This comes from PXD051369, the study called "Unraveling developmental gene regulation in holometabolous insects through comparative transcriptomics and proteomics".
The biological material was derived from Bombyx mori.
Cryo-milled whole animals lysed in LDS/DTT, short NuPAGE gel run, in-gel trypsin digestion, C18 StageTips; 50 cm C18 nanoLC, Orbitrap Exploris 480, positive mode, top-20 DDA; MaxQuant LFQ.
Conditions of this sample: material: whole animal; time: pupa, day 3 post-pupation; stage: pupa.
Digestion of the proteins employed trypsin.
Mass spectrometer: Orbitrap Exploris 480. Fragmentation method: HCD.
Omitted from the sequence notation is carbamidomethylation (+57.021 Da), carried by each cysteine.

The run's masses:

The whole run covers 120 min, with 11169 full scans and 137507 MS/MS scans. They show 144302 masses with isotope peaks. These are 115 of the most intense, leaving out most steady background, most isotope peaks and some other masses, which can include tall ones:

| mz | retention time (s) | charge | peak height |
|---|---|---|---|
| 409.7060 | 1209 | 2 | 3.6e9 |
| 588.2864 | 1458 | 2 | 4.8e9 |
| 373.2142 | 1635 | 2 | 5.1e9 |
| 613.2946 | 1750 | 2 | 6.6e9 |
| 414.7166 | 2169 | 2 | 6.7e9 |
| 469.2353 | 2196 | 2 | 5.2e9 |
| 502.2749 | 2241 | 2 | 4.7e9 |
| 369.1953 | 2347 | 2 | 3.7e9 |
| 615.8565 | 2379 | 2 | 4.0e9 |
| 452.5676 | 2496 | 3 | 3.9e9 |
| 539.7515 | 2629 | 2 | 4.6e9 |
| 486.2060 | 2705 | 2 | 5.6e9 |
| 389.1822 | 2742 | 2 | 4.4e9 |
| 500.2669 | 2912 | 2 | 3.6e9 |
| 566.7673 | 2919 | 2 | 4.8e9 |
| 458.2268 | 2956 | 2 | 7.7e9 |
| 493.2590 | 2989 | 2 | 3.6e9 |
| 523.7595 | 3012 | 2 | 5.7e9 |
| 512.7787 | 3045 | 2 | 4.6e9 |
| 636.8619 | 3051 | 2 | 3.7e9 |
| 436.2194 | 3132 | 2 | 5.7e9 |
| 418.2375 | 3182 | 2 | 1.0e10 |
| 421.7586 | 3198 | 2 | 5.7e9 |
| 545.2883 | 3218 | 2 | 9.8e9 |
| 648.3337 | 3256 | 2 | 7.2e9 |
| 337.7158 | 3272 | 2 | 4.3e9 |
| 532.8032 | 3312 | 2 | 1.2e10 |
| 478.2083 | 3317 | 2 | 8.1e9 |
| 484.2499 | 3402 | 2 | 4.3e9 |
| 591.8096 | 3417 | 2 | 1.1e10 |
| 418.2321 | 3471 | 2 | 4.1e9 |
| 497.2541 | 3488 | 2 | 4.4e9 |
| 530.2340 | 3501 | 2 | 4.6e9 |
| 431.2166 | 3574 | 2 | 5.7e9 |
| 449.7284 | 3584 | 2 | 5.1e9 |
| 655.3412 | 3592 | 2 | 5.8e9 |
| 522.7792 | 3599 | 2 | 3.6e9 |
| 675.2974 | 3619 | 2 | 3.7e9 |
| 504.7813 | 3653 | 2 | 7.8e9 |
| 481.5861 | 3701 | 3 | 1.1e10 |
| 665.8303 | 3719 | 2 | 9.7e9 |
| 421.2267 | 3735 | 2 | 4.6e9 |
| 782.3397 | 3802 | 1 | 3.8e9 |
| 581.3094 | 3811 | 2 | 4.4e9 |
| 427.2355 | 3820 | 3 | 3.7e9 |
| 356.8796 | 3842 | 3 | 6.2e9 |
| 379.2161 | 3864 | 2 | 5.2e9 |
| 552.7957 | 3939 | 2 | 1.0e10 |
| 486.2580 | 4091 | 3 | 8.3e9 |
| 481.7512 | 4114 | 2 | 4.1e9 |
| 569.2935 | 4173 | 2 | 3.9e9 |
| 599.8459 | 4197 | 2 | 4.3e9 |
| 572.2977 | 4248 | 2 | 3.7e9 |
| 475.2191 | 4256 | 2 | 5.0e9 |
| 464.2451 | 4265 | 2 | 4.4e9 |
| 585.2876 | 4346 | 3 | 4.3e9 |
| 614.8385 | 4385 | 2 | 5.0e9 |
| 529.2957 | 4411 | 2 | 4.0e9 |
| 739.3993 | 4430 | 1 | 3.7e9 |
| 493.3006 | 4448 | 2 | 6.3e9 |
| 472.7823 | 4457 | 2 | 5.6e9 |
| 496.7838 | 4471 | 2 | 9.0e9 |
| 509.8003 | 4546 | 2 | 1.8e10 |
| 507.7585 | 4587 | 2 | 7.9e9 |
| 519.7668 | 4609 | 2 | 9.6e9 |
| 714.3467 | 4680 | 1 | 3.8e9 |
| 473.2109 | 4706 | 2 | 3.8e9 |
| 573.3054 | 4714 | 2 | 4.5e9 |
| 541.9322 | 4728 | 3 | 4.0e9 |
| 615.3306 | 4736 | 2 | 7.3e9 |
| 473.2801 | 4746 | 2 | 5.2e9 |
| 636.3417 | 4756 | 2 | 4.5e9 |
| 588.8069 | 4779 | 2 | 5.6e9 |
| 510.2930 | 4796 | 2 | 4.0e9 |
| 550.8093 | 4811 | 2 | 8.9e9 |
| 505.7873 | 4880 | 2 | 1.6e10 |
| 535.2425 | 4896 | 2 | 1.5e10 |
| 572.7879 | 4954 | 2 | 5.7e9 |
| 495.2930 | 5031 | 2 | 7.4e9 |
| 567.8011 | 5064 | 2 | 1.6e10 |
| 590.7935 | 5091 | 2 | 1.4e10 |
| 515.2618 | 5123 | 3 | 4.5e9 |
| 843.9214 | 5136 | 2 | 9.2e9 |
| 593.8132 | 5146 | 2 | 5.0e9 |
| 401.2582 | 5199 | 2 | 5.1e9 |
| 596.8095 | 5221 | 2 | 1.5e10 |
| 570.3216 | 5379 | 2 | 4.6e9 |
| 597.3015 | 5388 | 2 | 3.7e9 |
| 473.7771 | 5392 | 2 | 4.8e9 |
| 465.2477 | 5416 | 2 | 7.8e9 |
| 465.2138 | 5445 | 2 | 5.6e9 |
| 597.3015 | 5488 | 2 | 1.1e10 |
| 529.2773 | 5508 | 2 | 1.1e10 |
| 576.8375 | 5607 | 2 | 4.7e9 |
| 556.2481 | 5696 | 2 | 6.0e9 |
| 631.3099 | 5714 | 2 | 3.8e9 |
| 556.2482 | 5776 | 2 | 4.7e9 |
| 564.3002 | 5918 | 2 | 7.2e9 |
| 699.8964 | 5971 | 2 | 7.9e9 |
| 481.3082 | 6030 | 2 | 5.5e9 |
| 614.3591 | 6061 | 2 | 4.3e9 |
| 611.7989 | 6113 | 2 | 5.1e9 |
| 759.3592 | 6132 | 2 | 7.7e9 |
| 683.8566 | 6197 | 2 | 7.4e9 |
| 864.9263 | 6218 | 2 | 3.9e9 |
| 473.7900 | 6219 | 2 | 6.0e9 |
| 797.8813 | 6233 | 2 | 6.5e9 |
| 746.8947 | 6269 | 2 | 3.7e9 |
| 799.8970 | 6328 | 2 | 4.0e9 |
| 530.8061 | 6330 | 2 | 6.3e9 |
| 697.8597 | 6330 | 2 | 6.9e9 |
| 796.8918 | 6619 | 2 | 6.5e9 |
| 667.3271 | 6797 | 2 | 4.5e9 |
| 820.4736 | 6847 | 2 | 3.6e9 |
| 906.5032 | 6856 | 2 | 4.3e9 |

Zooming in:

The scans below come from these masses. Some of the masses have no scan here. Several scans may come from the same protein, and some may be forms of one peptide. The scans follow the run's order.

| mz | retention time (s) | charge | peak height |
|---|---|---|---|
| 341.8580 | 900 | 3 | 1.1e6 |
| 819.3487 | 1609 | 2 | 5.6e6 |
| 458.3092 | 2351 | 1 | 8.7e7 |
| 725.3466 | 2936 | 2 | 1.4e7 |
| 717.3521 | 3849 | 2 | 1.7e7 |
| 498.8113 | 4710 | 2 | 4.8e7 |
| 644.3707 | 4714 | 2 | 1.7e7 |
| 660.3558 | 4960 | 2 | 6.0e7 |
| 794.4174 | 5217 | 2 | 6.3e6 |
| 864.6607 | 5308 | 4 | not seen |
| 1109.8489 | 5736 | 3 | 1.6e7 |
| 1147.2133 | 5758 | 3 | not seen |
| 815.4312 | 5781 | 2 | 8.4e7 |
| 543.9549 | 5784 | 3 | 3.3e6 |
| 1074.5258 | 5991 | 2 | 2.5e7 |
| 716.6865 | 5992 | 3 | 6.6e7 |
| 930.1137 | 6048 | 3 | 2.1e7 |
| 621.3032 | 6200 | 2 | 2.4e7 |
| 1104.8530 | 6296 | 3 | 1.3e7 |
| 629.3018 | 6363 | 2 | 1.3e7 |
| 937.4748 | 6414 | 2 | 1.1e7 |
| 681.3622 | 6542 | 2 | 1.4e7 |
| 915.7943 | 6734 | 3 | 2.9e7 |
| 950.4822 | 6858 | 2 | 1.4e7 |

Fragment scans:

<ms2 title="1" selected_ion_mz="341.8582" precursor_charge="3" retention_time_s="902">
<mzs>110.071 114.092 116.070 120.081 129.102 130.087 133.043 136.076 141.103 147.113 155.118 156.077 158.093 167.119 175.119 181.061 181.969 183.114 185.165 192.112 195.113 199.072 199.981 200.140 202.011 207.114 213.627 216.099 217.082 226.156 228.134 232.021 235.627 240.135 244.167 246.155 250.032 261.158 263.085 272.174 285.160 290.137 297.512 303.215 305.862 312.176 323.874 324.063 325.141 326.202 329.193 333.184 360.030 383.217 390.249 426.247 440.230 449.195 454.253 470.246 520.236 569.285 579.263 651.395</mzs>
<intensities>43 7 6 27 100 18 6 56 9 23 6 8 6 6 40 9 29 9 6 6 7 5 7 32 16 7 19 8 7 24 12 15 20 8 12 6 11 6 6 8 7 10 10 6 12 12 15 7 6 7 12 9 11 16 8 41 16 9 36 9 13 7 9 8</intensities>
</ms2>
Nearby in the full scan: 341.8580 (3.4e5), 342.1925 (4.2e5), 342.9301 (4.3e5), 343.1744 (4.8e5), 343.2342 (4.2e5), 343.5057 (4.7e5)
Fragment ions:
* 158.09 = y1-NH3
* 175.12 = y1
* 213.63 = y4++
* 217.08 = a2
* 272.17 = y2
* 326.20 = y6++
* 329.19 = y3
* 390.25 = y7++
* 426.25 = y4
* 651.40 = y6
Suggested sequence: DEKPKPGPR
Match probability: 0.99

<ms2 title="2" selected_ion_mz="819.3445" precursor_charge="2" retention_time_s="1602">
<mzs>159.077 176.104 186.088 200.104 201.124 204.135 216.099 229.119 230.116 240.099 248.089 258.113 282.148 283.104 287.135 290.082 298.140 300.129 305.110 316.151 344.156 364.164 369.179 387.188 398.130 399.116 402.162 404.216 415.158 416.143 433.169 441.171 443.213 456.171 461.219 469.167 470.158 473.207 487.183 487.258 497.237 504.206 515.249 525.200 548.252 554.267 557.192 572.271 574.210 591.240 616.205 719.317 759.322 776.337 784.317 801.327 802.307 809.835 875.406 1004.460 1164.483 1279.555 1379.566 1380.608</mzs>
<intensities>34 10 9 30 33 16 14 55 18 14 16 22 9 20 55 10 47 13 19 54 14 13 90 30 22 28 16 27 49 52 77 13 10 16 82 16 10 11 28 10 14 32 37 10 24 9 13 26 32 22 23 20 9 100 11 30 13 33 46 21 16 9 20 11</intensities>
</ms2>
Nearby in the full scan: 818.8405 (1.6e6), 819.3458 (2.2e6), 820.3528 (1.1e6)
Fragment ions:
* 204.14 = y2
* 230.12 = a2
* 240.10 = b2-H2O
* 258.11 = b2
* 364.16 = y3
* 456.17 = b4-NH3
* 461.22 = y4
* 548.25 = y5
* 616.21 = b5-NH3
* 719.32 = y7
* 776.34 = y8
* 809.84 = parent-H2O++
* 875.41 = y9
* 1004.46 = y10
* 1164.48 = y11
* 1379.57 = y13
Suggested sequence: QETNCEVGGNSPCGK at M+1
Match probability: 0.99

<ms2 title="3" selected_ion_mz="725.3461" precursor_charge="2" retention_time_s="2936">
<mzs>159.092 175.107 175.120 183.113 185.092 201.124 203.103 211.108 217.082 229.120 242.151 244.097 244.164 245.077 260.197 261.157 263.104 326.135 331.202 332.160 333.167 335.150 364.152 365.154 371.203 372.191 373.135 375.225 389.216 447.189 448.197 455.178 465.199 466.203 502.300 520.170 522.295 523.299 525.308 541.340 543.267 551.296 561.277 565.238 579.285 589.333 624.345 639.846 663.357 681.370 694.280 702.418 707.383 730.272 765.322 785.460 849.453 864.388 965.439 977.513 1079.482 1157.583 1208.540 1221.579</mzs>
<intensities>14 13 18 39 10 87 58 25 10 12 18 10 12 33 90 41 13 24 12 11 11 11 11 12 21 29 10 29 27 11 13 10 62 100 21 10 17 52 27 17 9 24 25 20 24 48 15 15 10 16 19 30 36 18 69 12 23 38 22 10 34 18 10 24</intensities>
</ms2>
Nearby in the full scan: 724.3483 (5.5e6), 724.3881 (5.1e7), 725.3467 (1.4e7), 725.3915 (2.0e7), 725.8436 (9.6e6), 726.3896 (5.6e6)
Fragment ions:
* 201.12 = a2
* 211.11 = b2-H2O
* 229.12 = b2
* 261.16 = y2
* 326.14 = b3-H2O
* 371.20 = y3-H2O
* 372.19 = y3-NH3
* 373.14 = int. DEQ
* 389.22 = y3
* 455.18 = b4-H2O
* 502.30 = y4
* 520.17 = int. DEQM[+15.9949]
* 589.33 = y5
* 702.42 = y6
* 730.27 = b6-H2O
* 785.46 = y7-CH4SO
* 849.45 = y7
* 977.51 = y8
* 1157.58 = y10-CH4SO
* 1221.58 = y10
Suggested sequence: EVDEQM[+15.9949]LSIQNK
Match probability: 0.99

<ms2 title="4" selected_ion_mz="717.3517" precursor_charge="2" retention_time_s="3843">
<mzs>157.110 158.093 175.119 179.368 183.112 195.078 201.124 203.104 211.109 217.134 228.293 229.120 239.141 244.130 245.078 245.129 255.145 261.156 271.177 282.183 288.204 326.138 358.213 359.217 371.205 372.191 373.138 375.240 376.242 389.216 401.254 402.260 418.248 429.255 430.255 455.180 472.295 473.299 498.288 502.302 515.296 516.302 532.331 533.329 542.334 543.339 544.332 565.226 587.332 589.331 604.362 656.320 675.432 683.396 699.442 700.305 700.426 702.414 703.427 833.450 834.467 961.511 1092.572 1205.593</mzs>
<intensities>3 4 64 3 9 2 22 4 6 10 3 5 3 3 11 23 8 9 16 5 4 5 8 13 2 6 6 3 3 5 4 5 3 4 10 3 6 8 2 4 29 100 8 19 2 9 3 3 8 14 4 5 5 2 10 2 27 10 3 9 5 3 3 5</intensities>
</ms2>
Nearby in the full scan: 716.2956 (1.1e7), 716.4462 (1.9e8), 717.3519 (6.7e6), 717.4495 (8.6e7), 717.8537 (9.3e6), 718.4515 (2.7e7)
Against scan 3, this peptide measures about 15.99 Da lighter. Recurring here: that scan's b2, y2, y3, y4, y5 and y6. Shifted by that mass: scan 3's y7 to 833.45, y8 to 961.51, y10 to 1205.59.
Fragment ions:
* 201.12 = a2
* 211.11 = b2-H2O
* 229.12 = b2
* 244.13 = y2-NH3
* 261.16 = y2
* 326.14 = b3-H2O
* 371.21 = y3-H2O
* 372.19 = y3-NH3
* 389.22 = y3
* 455.18 = b4-H2O
* 502.30 = y4
* 589.33 = y5
* 702.41 = y6
* 833.45 = y7
* 961.51 = y8
* 1205.59 = y10
Suggested sequence: EVDEQMLSIQNK
Match probability: 0.99

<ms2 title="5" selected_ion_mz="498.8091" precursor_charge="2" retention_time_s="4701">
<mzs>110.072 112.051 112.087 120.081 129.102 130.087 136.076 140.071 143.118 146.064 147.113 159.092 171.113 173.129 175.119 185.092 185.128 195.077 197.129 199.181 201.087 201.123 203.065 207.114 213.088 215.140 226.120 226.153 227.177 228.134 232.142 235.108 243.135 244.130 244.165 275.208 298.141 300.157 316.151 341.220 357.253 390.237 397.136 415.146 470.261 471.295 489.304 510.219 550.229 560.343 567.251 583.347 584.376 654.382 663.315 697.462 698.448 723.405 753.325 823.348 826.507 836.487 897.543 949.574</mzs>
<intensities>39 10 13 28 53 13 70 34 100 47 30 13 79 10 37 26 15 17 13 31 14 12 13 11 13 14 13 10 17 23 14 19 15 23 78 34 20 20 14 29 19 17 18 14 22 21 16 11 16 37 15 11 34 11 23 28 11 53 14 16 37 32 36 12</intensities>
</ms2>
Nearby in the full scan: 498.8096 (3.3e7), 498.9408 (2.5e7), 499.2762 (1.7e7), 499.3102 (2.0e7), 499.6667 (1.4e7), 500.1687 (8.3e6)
Fragment ions:
* 129.10 = y1-H2O
* 130.09 = y1-NH3
* 143.12 = a2
* 147.11 = y1
* 171.11 = b2
* 226.15 = y2-H2O
* 244.17 = y2
* 300.16 = b3
* 341.22 = int. ILN
* 357.25 = y3
* 470.26 = int. EILN
* 471.30 = y4
* 584.38 = y5
* 697.46 = y6
* 826.51 = y7
* 897.54 = y8
Suggested sequence: VAEILNLPK
Match probability: 0.99
Probably co-isolated: ETDSLLIYAVDKK (3+, m/z 498.94): y2 275.21, y3 390.24, y4 489.30, y5 560.34, y6 723.41, y7 836.49, y8 949.57

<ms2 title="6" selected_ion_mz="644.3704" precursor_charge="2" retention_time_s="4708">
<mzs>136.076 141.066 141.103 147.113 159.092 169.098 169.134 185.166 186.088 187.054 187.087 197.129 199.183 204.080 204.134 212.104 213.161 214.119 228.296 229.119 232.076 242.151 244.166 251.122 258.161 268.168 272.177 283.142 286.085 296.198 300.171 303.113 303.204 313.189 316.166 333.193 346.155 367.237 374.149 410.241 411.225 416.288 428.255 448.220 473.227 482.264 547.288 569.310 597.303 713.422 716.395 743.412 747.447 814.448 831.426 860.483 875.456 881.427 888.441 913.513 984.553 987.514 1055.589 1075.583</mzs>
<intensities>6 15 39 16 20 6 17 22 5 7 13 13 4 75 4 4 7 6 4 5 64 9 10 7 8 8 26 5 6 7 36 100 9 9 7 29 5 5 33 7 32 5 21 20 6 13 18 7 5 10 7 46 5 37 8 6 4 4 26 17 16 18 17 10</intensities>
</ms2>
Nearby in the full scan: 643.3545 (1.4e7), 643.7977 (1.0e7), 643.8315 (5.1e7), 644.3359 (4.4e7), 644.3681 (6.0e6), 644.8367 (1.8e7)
Fragment ions:
* 147.11 = y1
* 185.17 = a2
* 213.16 = b2
* 244.17 = y2
* 313.19 = y3-H2O
* 410.24 = b4-H2O
* 411.23 = b4-NH3
* 428.26 = b4
* 713.42 = y7
* 743.41 = b7-H2O
* 860.48 = b8
* 1075.58 = y10
Suggested sequence: IVNTFSVVPSPK
Match probability: 0.98
Probably co-isolated: CAAAVAPVVDWK (2+, m/z 643.83): b2 232.08, b3 303.11, y2 333.19, b4 374.15, y3 448.22, y4 547.29, y7 814.45, y8 913.51, y9 984.55, y10 1055.59

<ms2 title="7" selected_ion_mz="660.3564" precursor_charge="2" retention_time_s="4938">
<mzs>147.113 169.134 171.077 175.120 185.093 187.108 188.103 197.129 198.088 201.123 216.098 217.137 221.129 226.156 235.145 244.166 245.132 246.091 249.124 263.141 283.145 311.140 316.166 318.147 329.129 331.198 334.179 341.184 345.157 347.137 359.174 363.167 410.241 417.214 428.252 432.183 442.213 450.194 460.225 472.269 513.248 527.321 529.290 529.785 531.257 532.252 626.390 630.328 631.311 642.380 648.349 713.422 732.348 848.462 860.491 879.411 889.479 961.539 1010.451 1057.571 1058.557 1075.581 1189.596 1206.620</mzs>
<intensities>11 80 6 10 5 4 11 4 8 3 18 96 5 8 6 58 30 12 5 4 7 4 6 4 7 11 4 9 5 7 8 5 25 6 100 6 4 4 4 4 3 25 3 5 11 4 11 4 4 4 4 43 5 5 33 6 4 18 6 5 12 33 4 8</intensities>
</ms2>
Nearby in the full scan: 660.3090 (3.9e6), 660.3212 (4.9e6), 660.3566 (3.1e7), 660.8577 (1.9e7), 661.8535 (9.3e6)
Fragment ions:
* 147.11 = y1
* 169.13 = int. VP-CO
* 185.09 = int. PS
* 187.11 = int. SV
* 188.10 = int. NT-CO
* 197.13 = int. VP
* 198.09 = int. NT-H2O
* 216.10 = int. NT
* 217.14 = a2
* 221.13 = int. TF-CO
* 226.16 = y2-H2O
* 244.17 = y2
* 245.13 = b2
* 246.09 = int. MN
* 249.12 = int. TF
* 316.17 = int. FSV-H2O
* 329.13 = int. MNT-H2O
* 331.20 = y3
* 334.18 = int. FSV
* 345.16 = int. NTF-H2O
* 347.14 = int. MNT
* 359.17 = b3
* 363.17 = int. NTF
* 410.24 = y4-H2O
* 428.25 = y4
* 442.21 = b4-H2O
* 460.23 = b4
* 472.27 = y9-H2O++
* 527.32 = y5
* 529.29 = y10-H2O++
* 529.79 = y10-NH3++
* 626.39 = y6
* 713.42 = y7
* 860.49 = y8
* 961.54 = y9
* 1057.57 = y10-H2O
* 1058.56 = y10-NH3
* 1075.58 = y10
* 1189.60 = y11-NH3
* 1206.62 = y11
Suggested sequence: IMNTFSVVPSPK
Match probability: 0.99

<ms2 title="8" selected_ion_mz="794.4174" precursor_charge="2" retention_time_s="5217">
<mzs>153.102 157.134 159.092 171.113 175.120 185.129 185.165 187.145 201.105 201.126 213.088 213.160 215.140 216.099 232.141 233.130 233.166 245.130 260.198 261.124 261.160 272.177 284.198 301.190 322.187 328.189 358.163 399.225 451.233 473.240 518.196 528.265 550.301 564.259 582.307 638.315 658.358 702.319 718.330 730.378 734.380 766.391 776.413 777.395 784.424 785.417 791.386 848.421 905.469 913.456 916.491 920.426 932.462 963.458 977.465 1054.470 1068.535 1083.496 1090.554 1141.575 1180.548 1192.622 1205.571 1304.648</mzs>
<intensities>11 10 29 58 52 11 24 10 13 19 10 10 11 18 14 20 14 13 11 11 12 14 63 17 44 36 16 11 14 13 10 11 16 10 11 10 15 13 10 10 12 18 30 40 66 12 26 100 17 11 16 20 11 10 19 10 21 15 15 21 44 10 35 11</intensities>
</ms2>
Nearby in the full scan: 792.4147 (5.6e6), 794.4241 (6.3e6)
Fragment ions:
* 153.10 = b2-H2O
* 171.11 = b2
* 260.20 = y2
* 284.20 = b3
* 328.19 = int. LVD
* 358.16 = int. DLE
* 518.20 = int. PGTM[+15.9949]D
* 784.42 = y8-CH4SO
* 785.42 = parent-H2O++
* 848.42 = y8
* 977.47 = y9
* 1090.55 = y10
* 1141.58 = y11-CH4SO
* 1205.57 = y11
* 1304.65 = y12
Suggested sequence: AVLVDLEPGTM[+15.9949]DAIK
Match probability: 0.99

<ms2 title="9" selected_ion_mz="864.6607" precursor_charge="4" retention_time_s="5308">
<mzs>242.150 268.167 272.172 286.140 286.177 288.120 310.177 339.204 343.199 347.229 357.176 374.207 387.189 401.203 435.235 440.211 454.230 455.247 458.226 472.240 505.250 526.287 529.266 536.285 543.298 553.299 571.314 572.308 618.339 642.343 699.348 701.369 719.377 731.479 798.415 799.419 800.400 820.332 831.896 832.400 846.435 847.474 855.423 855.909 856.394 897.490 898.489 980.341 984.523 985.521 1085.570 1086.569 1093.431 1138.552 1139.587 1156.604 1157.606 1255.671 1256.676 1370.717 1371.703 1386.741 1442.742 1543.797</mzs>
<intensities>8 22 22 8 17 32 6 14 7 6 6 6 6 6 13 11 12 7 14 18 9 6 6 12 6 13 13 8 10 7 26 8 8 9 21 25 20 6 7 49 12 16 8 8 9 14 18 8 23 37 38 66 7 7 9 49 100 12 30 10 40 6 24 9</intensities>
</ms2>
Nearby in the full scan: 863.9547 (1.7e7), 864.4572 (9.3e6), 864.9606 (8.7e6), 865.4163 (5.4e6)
Fragment ions:
* 347.23 = y3
* 440.21 = b4-H2O
* 458.23 = b4
* 980.34 = b8
* 1093.43 = b9
Suggested sequence: KEAESCDCLQGFQLTHSLGGGTGSGM[+15.9949]GTLLLSK
Match probability: 0.30
Could also be: KEAESCDCLQGFQLTHSLGGGTGSGM[+15.9949]GTLLISK, probability 0.30
I/L variants: identical fragment masses.
Probably co-isolated: ALTADVATSVVYTYPR (2+, m/z 863.96): y2 272.17, b3 286.18, y3 435.24, b5 472.24, y4 536.29, b6 571.31, b7 642.34, y5 699.35, y6 798.42, y7 897.49, y8 984.52, y9 1085.57, y10 1156.60, y11 1255.67

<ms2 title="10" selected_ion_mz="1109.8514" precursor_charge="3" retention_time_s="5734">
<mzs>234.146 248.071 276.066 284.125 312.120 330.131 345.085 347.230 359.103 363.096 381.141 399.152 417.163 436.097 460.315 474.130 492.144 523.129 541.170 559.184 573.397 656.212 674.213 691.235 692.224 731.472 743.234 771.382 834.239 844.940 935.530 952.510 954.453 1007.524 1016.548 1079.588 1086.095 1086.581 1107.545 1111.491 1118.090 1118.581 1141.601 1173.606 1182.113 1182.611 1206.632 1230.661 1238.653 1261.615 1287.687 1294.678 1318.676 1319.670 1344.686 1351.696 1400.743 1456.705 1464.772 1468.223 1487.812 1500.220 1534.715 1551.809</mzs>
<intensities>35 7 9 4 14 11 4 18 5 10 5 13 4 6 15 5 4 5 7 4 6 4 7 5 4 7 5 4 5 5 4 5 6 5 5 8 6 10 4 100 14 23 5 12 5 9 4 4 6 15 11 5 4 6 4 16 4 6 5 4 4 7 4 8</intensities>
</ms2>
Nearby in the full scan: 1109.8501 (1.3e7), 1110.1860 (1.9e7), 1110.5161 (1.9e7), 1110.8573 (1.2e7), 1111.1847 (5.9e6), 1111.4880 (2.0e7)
Fragment ions:
* 234.15 = y2
* 248.07 = int. SC
* 276.07 = int. CD
* 312.12 = b3-H2O
* 330.13 = b3
* 345.09 = int. SCD-H2O
* 347.23 = y3
* 363.10 = int. SCD
* 399.15 = b4-H2O
* 417.16 = b4
* 436.10 = int. CDC
* 460.32 = y4
* 492.14 = int. ESCD
* 523.13 = int. SCDC
* 559.18 = b5-H2O
* 573.40 = y5
* 674.21 = b6-H2O
* 692.22 = b6
* 731.47 = y7
* 834.24 = b7-H2O
* 844.94 = y18++
* 935.53 = y9
* 1007.52 = y21-NH3++
* 1079.59 = y11
* 1118.09 = y23++
* 1173.61 = y24-NH3++
* 1182.11 = y24++
* 1182.61 = y24++ M+1
* 1238.65 = y25++
* 1294.68 = y14
* 1318.68 = y26++
* 1351.70 = y15
* 1464.77 = y16
* 1487.81 = y17-CH4SO
* 1551.81 = y17
Suggested sequence: EAESCDCLQGFQLTHSLGGGTGSGM[+15.9949]GTLLLSK
Match probability: 0.50
Could also be: EAESCDCLQGFQLTHSLGGGTGSGM[+15.9949]GTLLISK, probability 0.50
I/L variants: identical fragment masses.

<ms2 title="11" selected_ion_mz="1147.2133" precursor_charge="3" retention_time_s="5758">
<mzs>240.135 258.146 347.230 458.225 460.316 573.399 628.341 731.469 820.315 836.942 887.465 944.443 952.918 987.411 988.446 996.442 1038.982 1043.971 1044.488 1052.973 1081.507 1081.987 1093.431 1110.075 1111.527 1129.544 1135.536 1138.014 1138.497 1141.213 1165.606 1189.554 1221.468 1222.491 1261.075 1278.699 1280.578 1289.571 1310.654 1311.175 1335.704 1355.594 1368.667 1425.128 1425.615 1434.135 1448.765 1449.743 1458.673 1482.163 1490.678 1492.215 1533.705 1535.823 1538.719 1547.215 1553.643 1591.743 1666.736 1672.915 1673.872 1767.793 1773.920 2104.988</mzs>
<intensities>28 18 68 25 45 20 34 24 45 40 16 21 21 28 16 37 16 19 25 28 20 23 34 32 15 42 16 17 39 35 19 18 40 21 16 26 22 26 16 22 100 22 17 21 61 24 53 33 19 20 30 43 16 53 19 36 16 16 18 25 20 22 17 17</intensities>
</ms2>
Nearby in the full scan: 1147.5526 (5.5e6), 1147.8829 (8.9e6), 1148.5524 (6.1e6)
Fragment ions:
* 240.14 = b2-H2O
* 258.15 = b2
* 347.23 = y3
* 458.23 = b4
* 460.32 = y4
* 573.40 = y5
* 731.47 = y7
* 820.32 = b7
* 836.94 = y18++
* 887.47 = y19++
* 952.92 = b16++
* 987.41 = b17-H2O++
* 996.44 = b17++
* 1043.97 = b18-H2O++
* 1052.97 = b18++
* 1081.51 = b19++
* 1093.43 = b9
* 1110.08 = y23++
* 1138.50 = b21++
* 1141.21 = parent-H2O+++
* 1165.61 = y24-NH3++
* 1221.47 = b10
* 1261.08 = b24++
* 1280.58 = b25-H2O++
* 1289.57 = b25++
* 1310.65 = y26++
* 1335.70 = y15
* 1425.13 = b28-H2O++
* 1425.62 = b28-NH3++
* 1434.14 = b28++
* 1448.77 = y16
* 1482.16 = b29-NH3++
* 1490.68 = b29++
* 1535.82 = y17
* 1538.72 = b30-NH3++
* 1547.22 = b30++
* 1553.64 = b13
* 1591.74 = y31++
* 1666.74 = b14
* 1767.79 = b15
* 1773.92 = y19
Suggested sequence: KEAESCDCLQGFQLTHSLGGGTGSGMGTLLLSK
Match probability: 0.50
Could also be: KEAESCDCLQGFQLTHSLGGGTGSGMGTLLISK, probability 0.50
I/L variants: identical fragment masses.

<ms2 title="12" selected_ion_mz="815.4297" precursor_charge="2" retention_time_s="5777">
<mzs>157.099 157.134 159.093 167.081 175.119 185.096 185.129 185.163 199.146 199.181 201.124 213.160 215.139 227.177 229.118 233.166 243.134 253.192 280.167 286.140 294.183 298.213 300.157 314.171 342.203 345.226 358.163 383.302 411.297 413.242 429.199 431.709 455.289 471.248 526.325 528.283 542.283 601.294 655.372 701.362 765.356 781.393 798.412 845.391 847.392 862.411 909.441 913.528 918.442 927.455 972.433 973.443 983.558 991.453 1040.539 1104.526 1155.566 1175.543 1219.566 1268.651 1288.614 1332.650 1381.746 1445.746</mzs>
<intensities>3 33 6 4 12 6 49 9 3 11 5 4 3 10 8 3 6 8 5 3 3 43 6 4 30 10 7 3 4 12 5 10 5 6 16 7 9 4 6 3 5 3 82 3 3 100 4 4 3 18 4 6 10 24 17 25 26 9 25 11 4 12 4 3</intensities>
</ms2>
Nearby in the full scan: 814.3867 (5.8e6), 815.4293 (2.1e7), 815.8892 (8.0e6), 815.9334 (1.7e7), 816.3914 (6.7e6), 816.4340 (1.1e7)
Fragment ions:
* 157.13 = a2
* 175.12 = y1
* 185.13 = b2
* 199.18 = int. IL-CO
* 201.12 = int. LD-CO
* 215.14 = int. LE-CO
* 227.18 = int. IL
* 229.12 = int. LD
* 243.13 = int. LE
* 286.14 = int. DAV
* 298.21 = b3
* 342.20 = int. LLD
* 345.23 = y3
* 358.16 = int. DLE
* 383.30 = a4
* 411.30 = b4
* 431.71 = y8++
* 455.29 = int. ILLD
* 471.25 = int. LDLE
* 526.33 = b5
* 701.36 = y7-CH4SO
* 765.36 = y7
* 798.41 = y8-CH4SO
* 845.39 = y8-NH3
* 862.41 = y8
* 927.46 = y9-CH4SO
* 973.44 = y9-H2O
* 991.45 = y9
* 1040.54 = y10-CH4SO
* 1155.57 = y11-CH4SO
* 1219.57 = y11
* 1268.65 = y12-CH4SO
* 1332.65 = y12
* 1445.75 = y13
Suggested sequence: AILLDLEPGTM[+15.9949]DAVR
Match probability: 0.99

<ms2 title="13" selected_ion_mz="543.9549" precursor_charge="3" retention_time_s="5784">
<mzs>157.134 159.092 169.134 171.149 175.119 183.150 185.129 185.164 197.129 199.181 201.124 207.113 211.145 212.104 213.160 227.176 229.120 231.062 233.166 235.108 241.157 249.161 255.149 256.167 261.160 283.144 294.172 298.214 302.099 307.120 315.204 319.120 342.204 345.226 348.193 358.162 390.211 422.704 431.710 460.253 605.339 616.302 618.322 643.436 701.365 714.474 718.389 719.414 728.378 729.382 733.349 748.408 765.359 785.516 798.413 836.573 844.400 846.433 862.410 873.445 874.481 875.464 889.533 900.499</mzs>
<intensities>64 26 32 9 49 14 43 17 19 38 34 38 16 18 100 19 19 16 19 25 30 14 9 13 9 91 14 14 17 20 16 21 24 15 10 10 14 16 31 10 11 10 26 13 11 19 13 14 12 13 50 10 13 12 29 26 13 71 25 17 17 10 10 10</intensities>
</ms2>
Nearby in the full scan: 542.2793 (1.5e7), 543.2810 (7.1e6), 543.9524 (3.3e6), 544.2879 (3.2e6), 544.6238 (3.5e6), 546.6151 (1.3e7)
Same neutral mass as scan 12, in a different charge state and at about the same time. The peaks in common include that scan's b2, b3, y1, y3, y7, y8 and y8++.
Fragment ions:
* 157.13 = a2
* 175.12 = y1
* 185.13 = b2
* 298.21 = b3
* 342.20 = int. LLD
* 345.23 = y3
* 358.16 = int. DLE
* 422.70 = y8-H2O++
* 431.71 = y8++
* 460.25 = y4
* 701.37 = y7-CH4SO
* 765.36 = y7
* 798.41 = y8-CH4SO
* 844.40 = y8-H2O
* 862.41 = y8
Suggested sequence: AILLDLEPGTM[+15.9949]DAVR
Match probability: 0.99

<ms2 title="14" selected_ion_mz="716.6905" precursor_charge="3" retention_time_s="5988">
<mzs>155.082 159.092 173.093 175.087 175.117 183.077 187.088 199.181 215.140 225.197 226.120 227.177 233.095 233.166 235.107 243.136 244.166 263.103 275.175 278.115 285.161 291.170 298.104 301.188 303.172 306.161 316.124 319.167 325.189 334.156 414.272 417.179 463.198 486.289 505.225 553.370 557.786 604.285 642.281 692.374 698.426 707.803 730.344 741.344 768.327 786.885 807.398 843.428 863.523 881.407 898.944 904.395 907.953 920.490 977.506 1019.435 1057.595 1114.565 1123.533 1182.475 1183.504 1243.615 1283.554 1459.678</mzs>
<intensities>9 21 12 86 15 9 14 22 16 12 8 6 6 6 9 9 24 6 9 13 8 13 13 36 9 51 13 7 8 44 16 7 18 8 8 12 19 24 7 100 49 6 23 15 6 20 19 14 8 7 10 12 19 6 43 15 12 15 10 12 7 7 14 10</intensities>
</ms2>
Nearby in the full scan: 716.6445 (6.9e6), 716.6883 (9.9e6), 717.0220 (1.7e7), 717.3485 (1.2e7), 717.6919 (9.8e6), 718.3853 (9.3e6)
Fragment ions:
* 159.09 = imm W
* 175.12 = y1
* 199.18 = int. II-CO
* 215.14 = int. EI-CO
* 227.18 = int. II
* 243.14 = int. EI
* 306.16 = a2
* 334.16 = b2
* 463.20 = b3
* 557.79 = y10++
* 692.37 = y6
* 730.34 = y13++
* 786.89 = y14++
* 807.40 = y7
* 843.43 = y15++
* 898.94 = y16-H2O++
* 907.95 = y16++
* 920.49 = y8
* 977.51 = y9
* 1114.57 = y10
* 1243.62 = y11
* 1459.68 = y13
Suggested sequence: FWEIISEEHGIDPTGVYR
Match probability: 0.90

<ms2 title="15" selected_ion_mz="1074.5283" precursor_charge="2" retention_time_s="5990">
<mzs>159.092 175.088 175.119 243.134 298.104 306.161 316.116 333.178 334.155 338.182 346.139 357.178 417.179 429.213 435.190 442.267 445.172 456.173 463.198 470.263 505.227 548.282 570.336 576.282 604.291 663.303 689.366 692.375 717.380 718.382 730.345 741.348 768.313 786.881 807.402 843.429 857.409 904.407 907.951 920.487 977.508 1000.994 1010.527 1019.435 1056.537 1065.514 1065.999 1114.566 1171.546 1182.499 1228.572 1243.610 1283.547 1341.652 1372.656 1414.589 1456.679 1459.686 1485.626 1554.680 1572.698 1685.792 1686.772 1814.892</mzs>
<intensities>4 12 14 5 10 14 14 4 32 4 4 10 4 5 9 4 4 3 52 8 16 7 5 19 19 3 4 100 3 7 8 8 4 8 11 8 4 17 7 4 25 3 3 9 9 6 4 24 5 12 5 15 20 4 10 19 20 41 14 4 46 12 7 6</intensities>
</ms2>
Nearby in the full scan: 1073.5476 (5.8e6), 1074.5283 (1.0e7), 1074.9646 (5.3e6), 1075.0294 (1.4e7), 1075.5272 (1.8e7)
Same neutral mass as scan 14, at another charge and at about the same time. Shared peaks include that scan's y9, y10, y11, y13, y13++, y14++, y15++ and y16++.
Fragment ions:
* 159.09 = imm W
* 175.12 = y1
* 243.13 = int. EI
* 306.16 = a2
* 334.16 = b2
* 338.18 = y2
* 429.21 = int. WEI
* 463.20 = b3
* 576.28 = b4
* 689.37 = b5
* 692.38 = y6
* 730.35 = y13++
* 786.88 = y14++
* 807.40 = y7
* 843.43 = y15++
* 907.95 = y16++
* 920.49 = y8
* 977.51 = y9
* 1000.99 = y17++
* 1065.51 = parent-H2O++
* 1114.57 = y10
* 1171.55 = b9
* 1228.57 = b10
* 1243.61 = y11
* 1341.65 = b11
* 1372.66 = y12
* 1456.68 = b12
* 1459.69 = y13
* 1814.89 = y16
Suggested sequence: FWEIISEEHGIDPTGVYR
Match probability: 0.99
Probably co-isolated: EADFLSAMTYDYHGGWER (2+, m/z 1074.46): b3 316.12, b6 663.30, y6 741.35, y7 904.41, y8 1019.44, y9 1182.50, y10 1283.55, y11 1414.59, y12 1485.63

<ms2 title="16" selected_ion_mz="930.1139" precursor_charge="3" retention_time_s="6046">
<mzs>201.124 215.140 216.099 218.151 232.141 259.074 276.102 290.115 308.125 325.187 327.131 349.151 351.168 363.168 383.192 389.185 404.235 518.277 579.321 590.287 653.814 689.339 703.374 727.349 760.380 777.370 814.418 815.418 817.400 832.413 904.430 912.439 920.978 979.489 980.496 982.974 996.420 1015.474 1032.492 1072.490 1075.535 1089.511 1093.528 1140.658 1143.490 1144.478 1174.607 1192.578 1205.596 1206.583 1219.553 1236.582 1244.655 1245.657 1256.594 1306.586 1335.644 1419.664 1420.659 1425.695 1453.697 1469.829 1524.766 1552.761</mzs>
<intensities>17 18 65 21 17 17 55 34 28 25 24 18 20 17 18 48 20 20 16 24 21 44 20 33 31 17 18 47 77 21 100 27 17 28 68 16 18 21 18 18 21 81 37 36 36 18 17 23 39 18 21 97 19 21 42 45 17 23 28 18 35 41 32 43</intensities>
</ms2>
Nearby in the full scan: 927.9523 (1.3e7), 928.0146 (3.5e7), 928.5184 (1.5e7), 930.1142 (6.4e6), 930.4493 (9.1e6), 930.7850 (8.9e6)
Fragment ions:
* 201.12 = y2-NH3
* 216.10 = b3
* 218.15 = y2
* 327.13 = int. PDN
* 349.15 = int. YGQ
* 404.24 = y3
* 518.28 = y4
* 653.81 = b12++
* 689.34 = y6
* 727.35 = b13++
* 760.38 = y7
* 817.40 = y8
* 904.43 = y9
* 980.50 = b9
* 982.97 = y18++
* 1015.47 = y10-NH3
* 1032.49 = y10
* 1072.49 = y11-NH3
* 1089.51 = y11
* 1192.58 = b11
* 1205.60 = y22++
* 1219.55 = y12-NH3
* 1236.58 = y12
* 1335.64 = y13
* 1425.70 = a13
* 1453.70 = b13
* 1524.77 = a14
* 1552.76 = b14
Suggested sequence: SGAYGQLFRPDNFVFGQSGAGNNWAK
Match probability: 0.99

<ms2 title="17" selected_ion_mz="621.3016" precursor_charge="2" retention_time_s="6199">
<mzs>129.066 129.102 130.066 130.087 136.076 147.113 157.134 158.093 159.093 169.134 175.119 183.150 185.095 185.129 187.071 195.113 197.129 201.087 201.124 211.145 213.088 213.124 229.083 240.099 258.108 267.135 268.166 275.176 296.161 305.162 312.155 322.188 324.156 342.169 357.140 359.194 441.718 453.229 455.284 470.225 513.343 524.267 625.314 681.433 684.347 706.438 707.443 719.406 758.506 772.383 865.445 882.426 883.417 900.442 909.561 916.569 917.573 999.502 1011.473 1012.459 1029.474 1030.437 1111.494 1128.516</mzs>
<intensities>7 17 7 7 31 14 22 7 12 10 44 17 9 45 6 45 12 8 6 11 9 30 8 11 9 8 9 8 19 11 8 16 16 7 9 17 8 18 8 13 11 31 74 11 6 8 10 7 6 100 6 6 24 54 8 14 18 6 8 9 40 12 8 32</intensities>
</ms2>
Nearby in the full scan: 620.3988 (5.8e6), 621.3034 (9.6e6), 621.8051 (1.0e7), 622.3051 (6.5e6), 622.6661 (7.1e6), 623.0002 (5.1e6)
Fragment ions:
* 158.09 = y1-NH3
* 175.12 = y1
* 185.13 = a2
* 195.11 = b2-H2O
* 213.12 = b2
* 240.10 = int. EQ-H2O
* 258.11 = int. EQ
* 305.16 = y2-NH3
* 322.19 = y2
* 324.16 = b3-H2O
* 342.17 = b3
* 441.72 = y7-H2O++
* 453.23 = y3
* 470.23 = b4
* 524.27 = y4
* 625.31 = y5
* 772.38 = y6
* 882.43 = y7-H2O
* 883.42 = y7-NH3
* 900.44 = y7
* 1011.47 = y8-H2O
* 1012.46 = y8-NH3
Suggested sequence: [+26.0157]-VSEQFTAMFR
Match probability: 0.85

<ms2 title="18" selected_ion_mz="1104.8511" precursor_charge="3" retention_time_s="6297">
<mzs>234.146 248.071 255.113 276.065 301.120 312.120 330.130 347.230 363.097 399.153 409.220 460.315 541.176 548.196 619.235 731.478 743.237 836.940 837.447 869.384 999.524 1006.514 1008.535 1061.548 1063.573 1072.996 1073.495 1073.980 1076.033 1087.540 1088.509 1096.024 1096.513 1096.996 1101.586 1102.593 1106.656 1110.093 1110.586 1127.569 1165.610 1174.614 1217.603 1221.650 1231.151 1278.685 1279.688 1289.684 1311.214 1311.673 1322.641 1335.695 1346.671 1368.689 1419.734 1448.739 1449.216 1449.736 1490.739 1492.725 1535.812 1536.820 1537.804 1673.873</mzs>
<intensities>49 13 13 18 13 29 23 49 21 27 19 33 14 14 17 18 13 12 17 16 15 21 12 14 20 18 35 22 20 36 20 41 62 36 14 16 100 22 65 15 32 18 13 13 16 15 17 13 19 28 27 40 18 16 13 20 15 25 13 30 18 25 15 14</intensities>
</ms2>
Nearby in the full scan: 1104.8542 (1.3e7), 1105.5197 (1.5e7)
Fragment ions:
* 234.15 = y2
* 312.12 = b3-H2O
* 330.13 = b3
* 347.23 = y3
* 363.10 = int. SCD
* 399.15 = b4-H2O
* 460.32 = y4
* 731.48 = y7
* 836.94 = y18++
* 837.45 = y18++ M+1
* 999.52 = y21-H2O++
* 1008.54 = y21++
* 1063.57 = y11
* 1101.59 = y23-H2O++
* 1110.59 = y23++
* 1165.61 = y24-H2O++
* 1174.61 = y24++
* 1221.65 = y13
* 1231.15 = y25++
* 1278.69 = y14
* 1279.69 = y14 M+1
* 1335.70 = y15
* 1368.69 = y27++
* 1535.81 = y17
* 1536.82 = y17 M+1
Suggested sequence: EAESCDCLQGFQ[+0.9840]LTHSLGGGTGSGMGTLLLSK
Match probability: 0.40
Could also be: EAESCDCLQGFQ[+0.9840]LTHSLGGGTGSGMGTLLISK, probability 0.40; EAESCDCLQ[+0.9840]GFQLTHSLGGGTGSGMGTLLLSK, probability 0.05; EAESCDCLQGFQLTHSLGGGTGSGMGTLLLSK at M+1, probability 0.05

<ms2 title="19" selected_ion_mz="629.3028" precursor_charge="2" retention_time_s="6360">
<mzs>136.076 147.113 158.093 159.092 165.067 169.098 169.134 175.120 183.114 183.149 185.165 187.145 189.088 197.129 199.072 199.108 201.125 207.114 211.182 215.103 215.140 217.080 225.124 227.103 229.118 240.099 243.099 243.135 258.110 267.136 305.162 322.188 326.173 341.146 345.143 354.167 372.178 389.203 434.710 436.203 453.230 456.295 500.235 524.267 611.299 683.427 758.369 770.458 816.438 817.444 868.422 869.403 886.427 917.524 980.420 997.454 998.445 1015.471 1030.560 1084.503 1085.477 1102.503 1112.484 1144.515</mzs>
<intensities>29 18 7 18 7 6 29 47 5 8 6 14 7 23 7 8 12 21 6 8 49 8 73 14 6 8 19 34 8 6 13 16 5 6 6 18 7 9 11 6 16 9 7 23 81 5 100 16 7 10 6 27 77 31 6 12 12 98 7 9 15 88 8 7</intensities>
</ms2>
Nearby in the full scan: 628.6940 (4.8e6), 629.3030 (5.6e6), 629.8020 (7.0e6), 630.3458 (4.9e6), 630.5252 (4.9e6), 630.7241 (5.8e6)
Fragment ions:
* 158.09 = y1-NH3
* 175.12 = y1
* 215.14 = a2
* 225.12 = b2-H2O
* 240.10 = int. EQ-H2O
* 243.14 = b2
* 258.11 = int. EQ
* 305.16 = y2-NH3
* 322.19 = y2
* 345.14 = int. SEQ
* 354.17 = b3-H2O
* 372.18 = b3
* 434.71 = y7-H2O++
* 436.20 = y3-NH3
* 453.23 = y3
* 500.24 = b4
* 524.27 = y4
* 611.30 = y5
* 758.37 = y6
* 868.42 = y7-H2O
* 869.40 = y7-NH3
* 886.43 = y7
* 997.45 = y8-H2O
* 998.45 = y8-NH3
* 1015.47 = y8
* 1085.48 = y9-NH3
* 1102.50 = y9
Suggested sequence: [+42.0106]-ISEQFSAMFR
Match probability: 0.85

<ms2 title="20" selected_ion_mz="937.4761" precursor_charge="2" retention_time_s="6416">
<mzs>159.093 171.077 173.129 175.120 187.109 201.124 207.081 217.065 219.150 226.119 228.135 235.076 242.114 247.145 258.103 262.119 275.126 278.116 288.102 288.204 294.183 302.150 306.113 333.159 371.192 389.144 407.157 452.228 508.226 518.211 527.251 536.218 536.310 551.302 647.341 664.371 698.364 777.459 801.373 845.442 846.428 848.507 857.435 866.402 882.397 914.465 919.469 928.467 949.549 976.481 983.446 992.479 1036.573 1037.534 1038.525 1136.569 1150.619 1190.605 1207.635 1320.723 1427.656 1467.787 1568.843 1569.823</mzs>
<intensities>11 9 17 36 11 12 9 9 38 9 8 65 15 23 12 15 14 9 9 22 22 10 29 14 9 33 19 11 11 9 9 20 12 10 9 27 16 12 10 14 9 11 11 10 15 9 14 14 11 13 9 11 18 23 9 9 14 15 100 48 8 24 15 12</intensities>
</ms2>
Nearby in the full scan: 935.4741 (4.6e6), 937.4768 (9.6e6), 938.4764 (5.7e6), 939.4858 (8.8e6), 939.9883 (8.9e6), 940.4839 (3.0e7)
Fragment ions:
* 171.08 = b2-CH4SO
* 207.08 = a2
* 217.07 = b2-H2O
* 235.08 = b2
* 242.11 = b3-CH4SO
* 278.12 = a3
* 288.10 = b3-H2O
* 294.18 = y2
* 306.11 = b3
* 371.19 = int. IQE
* 407.16 = b4
* 536.22 = b5-H2O
* 536.31 = y4
* 647.34 = y5-NH3
* 664.37 = y5
* 777.46 = y6
* 928.47 = parent-H2O++
* 949.55 = y8
* 1036.57 = y9
* 1150.62 = y10
* 1190.61 = y11-NH3
* 1207.64 = y11
* 1320.72 = y12
* 1467.79 = y13
* 1568.84 = y14
Suggested sequence: M[+15.9949]SATFIGNSTAIQEIFK
Match probability: 0.50
Could also be: M[+15.9949]SATFIGNSTAIQELFK, probability 0.50
I/L variants: identical fragment masses.

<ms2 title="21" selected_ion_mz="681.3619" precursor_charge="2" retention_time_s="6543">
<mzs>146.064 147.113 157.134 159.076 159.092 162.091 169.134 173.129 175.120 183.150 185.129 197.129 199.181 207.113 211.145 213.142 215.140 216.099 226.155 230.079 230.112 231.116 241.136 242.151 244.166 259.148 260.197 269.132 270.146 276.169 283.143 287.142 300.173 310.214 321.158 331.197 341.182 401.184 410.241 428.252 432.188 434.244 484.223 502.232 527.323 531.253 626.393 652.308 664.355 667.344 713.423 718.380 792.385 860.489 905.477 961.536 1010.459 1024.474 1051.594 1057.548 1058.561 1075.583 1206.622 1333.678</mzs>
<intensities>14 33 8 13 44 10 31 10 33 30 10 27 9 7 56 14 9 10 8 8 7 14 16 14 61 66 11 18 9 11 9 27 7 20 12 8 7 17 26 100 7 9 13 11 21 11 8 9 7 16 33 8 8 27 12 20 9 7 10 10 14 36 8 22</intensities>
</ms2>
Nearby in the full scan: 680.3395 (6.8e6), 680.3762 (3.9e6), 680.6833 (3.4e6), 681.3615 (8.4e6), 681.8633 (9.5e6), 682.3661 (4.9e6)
Relative to scan 7, the neutral mass is about 42.01 Da heavier. Shared peaks include that scan's y4, y5, y6, y7, y8, y9, y10 and y11. Shifted by that mass: scan 7's b2 to 287.14, b3 to 401.18, b4 to 502.23.
Fragment ions:
* 147.11 = y1
* 169.13 = int. VP-CO
* 197.13 = int. VP
* 216.10 = int. NT
* 226.16 = y2-H2O
* 244.17 = y2
* 259.15 = a2
* 269.13 = b2-H2O
* 287.14 = b2
* 331.20 = y3
* 401.18 = b3
* 410.24 = y4-H2O
* 428.25 = y4
* 484.22 = b4-H2O
* 502.23 = b4
* 527.32 = y5
* 626.39 = y6
* 713.42 = y7
* 860.49 = y8
* 961.54 = y9
* 1058.56 = y10-NH3
* 1075.58 = y10
* 1206.62 = y11
Suggested sequence: [+42.0106]-IMNTFSVVPSPK
Match probability: 0.85

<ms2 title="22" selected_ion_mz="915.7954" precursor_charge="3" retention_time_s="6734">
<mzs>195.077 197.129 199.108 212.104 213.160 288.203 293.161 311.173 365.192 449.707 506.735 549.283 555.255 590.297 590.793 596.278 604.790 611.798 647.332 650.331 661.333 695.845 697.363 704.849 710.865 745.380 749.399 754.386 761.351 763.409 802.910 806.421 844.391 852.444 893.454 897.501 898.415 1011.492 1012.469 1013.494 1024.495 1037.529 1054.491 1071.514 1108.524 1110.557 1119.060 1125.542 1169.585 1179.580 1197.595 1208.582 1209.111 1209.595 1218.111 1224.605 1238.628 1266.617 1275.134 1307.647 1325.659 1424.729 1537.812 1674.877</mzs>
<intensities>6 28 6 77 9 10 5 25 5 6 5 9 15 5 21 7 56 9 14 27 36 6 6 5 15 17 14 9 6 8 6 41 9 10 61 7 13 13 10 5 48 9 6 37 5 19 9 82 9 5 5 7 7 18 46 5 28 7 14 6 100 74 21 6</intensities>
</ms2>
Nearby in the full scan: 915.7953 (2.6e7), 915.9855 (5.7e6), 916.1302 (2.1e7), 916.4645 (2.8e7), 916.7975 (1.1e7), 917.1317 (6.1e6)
Fragment ions:
* 197.13 = b2
* 199.11 = int. PT
* 212.10 = int. PN
* 213.16 = int. LV
* 288.20 = y2
* 293.16 = b3-H2O
* 311.17 = b3
* 365.19 = int. LNH
* 549.28 = y4
* 596.28 = b11-NH3++
* 604.79 = b11++
* 650.33 = y5
* 661.33 = b12++
* 710.87 = b13++
* 745.38 = b14-H2O++
* 749.40 = y6
* 754.39 = b14++
* 806.42 = y7
* 844.39 = b8
* 852.44 = b16-H2O++
* 893.45 = y8
* 1024.50 = y9
* 1037.53 = y19++
* 1054.49 = b10-NH3
* 1071.51 = b10
* 1108.52 = y10-NH3
* 1110.56 = y20-NH3++
* 1119.06 = y20++
* 1125.54 = y10
* 1169.59 = y21++
* 1208.58 = b11
* 1209.11 = y22-H2O++
* 1209.60 = y22-NH3++
* 1218.11 = y22++
* 1238.63 = y11
* 1266.62 = y23-NH3++
* 1275.13 = y23++
* 1307.65 = y12-H2O
* 1325.66 = y12
* 1424.73 = y13
* 1537.81 = y14
* 1674.88 = y15
Suggested sequence: VPNPTYGDLNHLVSLTMSGVTTCLR
Match probability: 0.99

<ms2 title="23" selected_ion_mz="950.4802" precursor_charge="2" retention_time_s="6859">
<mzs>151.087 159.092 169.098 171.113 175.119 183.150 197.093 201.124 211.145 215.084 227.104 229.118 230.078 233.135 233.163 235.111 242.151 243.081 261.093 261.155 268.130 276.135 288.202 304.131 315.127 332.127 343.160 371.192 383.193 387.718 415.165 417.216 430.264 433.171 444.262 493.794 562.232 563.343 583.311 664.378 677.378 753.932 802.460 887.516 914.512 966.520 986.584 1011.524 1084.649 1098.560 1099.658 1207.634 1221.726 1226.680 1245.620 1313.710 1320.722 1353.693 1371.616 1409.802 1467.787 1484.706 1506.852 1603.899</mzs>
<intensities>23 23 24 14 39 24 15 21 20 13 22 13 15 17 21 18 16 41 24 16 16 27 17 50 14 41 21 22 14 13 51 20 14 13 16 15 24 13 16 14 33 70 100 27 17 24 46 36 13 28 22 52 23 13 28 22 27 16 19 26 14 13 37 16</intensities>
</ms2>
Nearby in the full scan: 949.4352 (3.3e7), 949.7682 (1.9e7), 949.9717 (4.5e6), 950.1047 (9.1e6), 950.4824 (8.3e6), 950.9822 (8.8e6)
Fragment ions:
* 197.09 = b2-CH4SO
* 243.08 = b2-H2O
* 261.09 = b2
* 268.13 = b3-CH4SO
* 304.13 = a3
* 332.13 = b3
* 371.19 = int. IQE
* 415.17 = b4-H2O
* 433.17 = b4
* 562.23 = b5-H2O
* 664.38 = y5
* 1207.63 = y11
* 1320.72 = y12
* 1467.79 = y13
Suggested sequence: [+26.0157]-M[+15.9949]SATFIGNSTAIQEIFK
Match probability: 0.20
Could also be: [+26.0157]-M[+15.9949]SATFIGNSTAIQELFK, probability 0.20
I/L variants: identical fragment masses.

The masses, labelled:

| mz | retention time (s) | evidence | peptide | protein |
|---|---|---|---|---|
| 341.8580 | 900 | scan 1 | DEKPKPGPR | NADH-ubiquinone reductase (Q1HPR5) |
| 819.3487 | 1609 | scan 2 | QETNCEVGGNSPCGK at M+1 | NADH-ubiquinone reductase (Q1HPR5) |
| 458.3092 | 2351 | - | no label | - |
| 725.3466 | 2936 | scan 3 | EVDEQM[+15.9949]LSIQNK | a variant or close relative of bmtub1 |
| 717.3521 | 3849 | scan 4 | EVDEQMLSIQNK | a variant or close relative of bmtub1 |
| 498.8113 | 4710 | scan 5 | VAEILNLPK | NADH-ubiquinone reductase (Q1HPR5) |
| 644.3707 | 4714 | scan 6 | IVNTFSVVPSPK | a variant or close relative of bmtub1 |
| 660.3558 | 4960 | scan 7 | IMNTFSVVPSPK | a variant or close relative of bmtub1 |
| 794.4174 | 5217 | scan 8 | AVLVDLEPGTM[+15.9949]DAIK | a variant or close relative of bmtub1 |
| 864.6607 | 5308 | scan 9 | KEAESCDCLQGFQLTHSLGGGTGSGM[+15.9949]GTLLLSK (only a guess) | a variant or close relative of bmtub1, if the peptide is right |
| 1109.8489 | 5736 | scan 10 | EAESCDCLQGFQLTHSLGGGTGSGM[+15.9949]GTLLLSK (I or L uncertain) | a variant or close relative of bmtub1 |
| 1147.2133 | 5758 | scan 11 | KEAESCDCLQGFQLTHSLGGGTGSGMGTLLLSK (I or L uncertain) | a variant or close relative of bmtub1 |
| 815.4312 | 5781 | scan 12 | AILLDLEPGTM[+15.9949]DAVR | a variant or close relative of bmtub1 |
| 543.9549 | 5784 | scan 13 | AILLDLEPGTM[+15.9949]DAVR | a variant or close relative of bmtub1 |
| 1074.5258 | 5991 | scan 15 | FWEIISEEHGIDPTGVYR | a variant or close relative of bmtub1 |
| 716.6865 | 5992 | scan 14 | FWEIISEEHGIDPTGVYR | a variant or close relative of bmtub1 |
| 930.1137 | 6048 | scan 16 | SGAYGQLFRPDNFVFGQSGAGNNWAK | a variant or close relative of bmtub1 |
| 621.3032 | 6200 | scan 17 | [+26.0157]-VSEQFTAMFR | a variant or close relative of bmtub1 |
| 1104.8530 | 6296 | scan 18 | EAESCDCLQGFQ[+0.9840]LTHSLGGGTGSGMGTLLLSK (modification uncertain) | a variant or close relative of bmtub1 |
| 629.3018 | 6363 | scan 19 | [+42.0106]-ISEQFSAMFR | a variant or close relative of bmtub1 |
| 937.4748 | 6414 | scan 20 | M[+15.9949]SATFIGNSTAIQEIFK (I or L uncertain) | a variant or close relative of bmtub1 |
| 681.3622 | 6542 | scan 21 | [+42.0106]-IMNTFSVVPSPK | a variant or close relative of bmtub1 |
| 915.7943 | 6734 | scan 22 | VPNPTYGDLNHLVSLTMSGVTTCLR | a variant or close relative of bmtub1 |
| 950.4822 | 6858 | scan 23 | [+26.0157]-M[+15.9949]SATFIGNSTAIQEIFK (only a guess) | a variant or close relative of bmtub1, if the peptide is right |

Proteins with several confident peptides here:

- Scans 1, 2 and 5: 3 peptides of NADH-ubiquinone reductase (733123, Q1HPR5). These scans cover residues 95-103, 148-162 and 205-213 of its 245 residues.
- Scans 3, 4, 6, 7, 8, 10, 11, 12, 13, 14, 15, 16, 17, 18, 19, 20, 21 and 22: 13 peptides of Tubulin beta chain (bmtub1, Q8T8B3) or of its close relatives. Scans 9 and 23 may belong here too.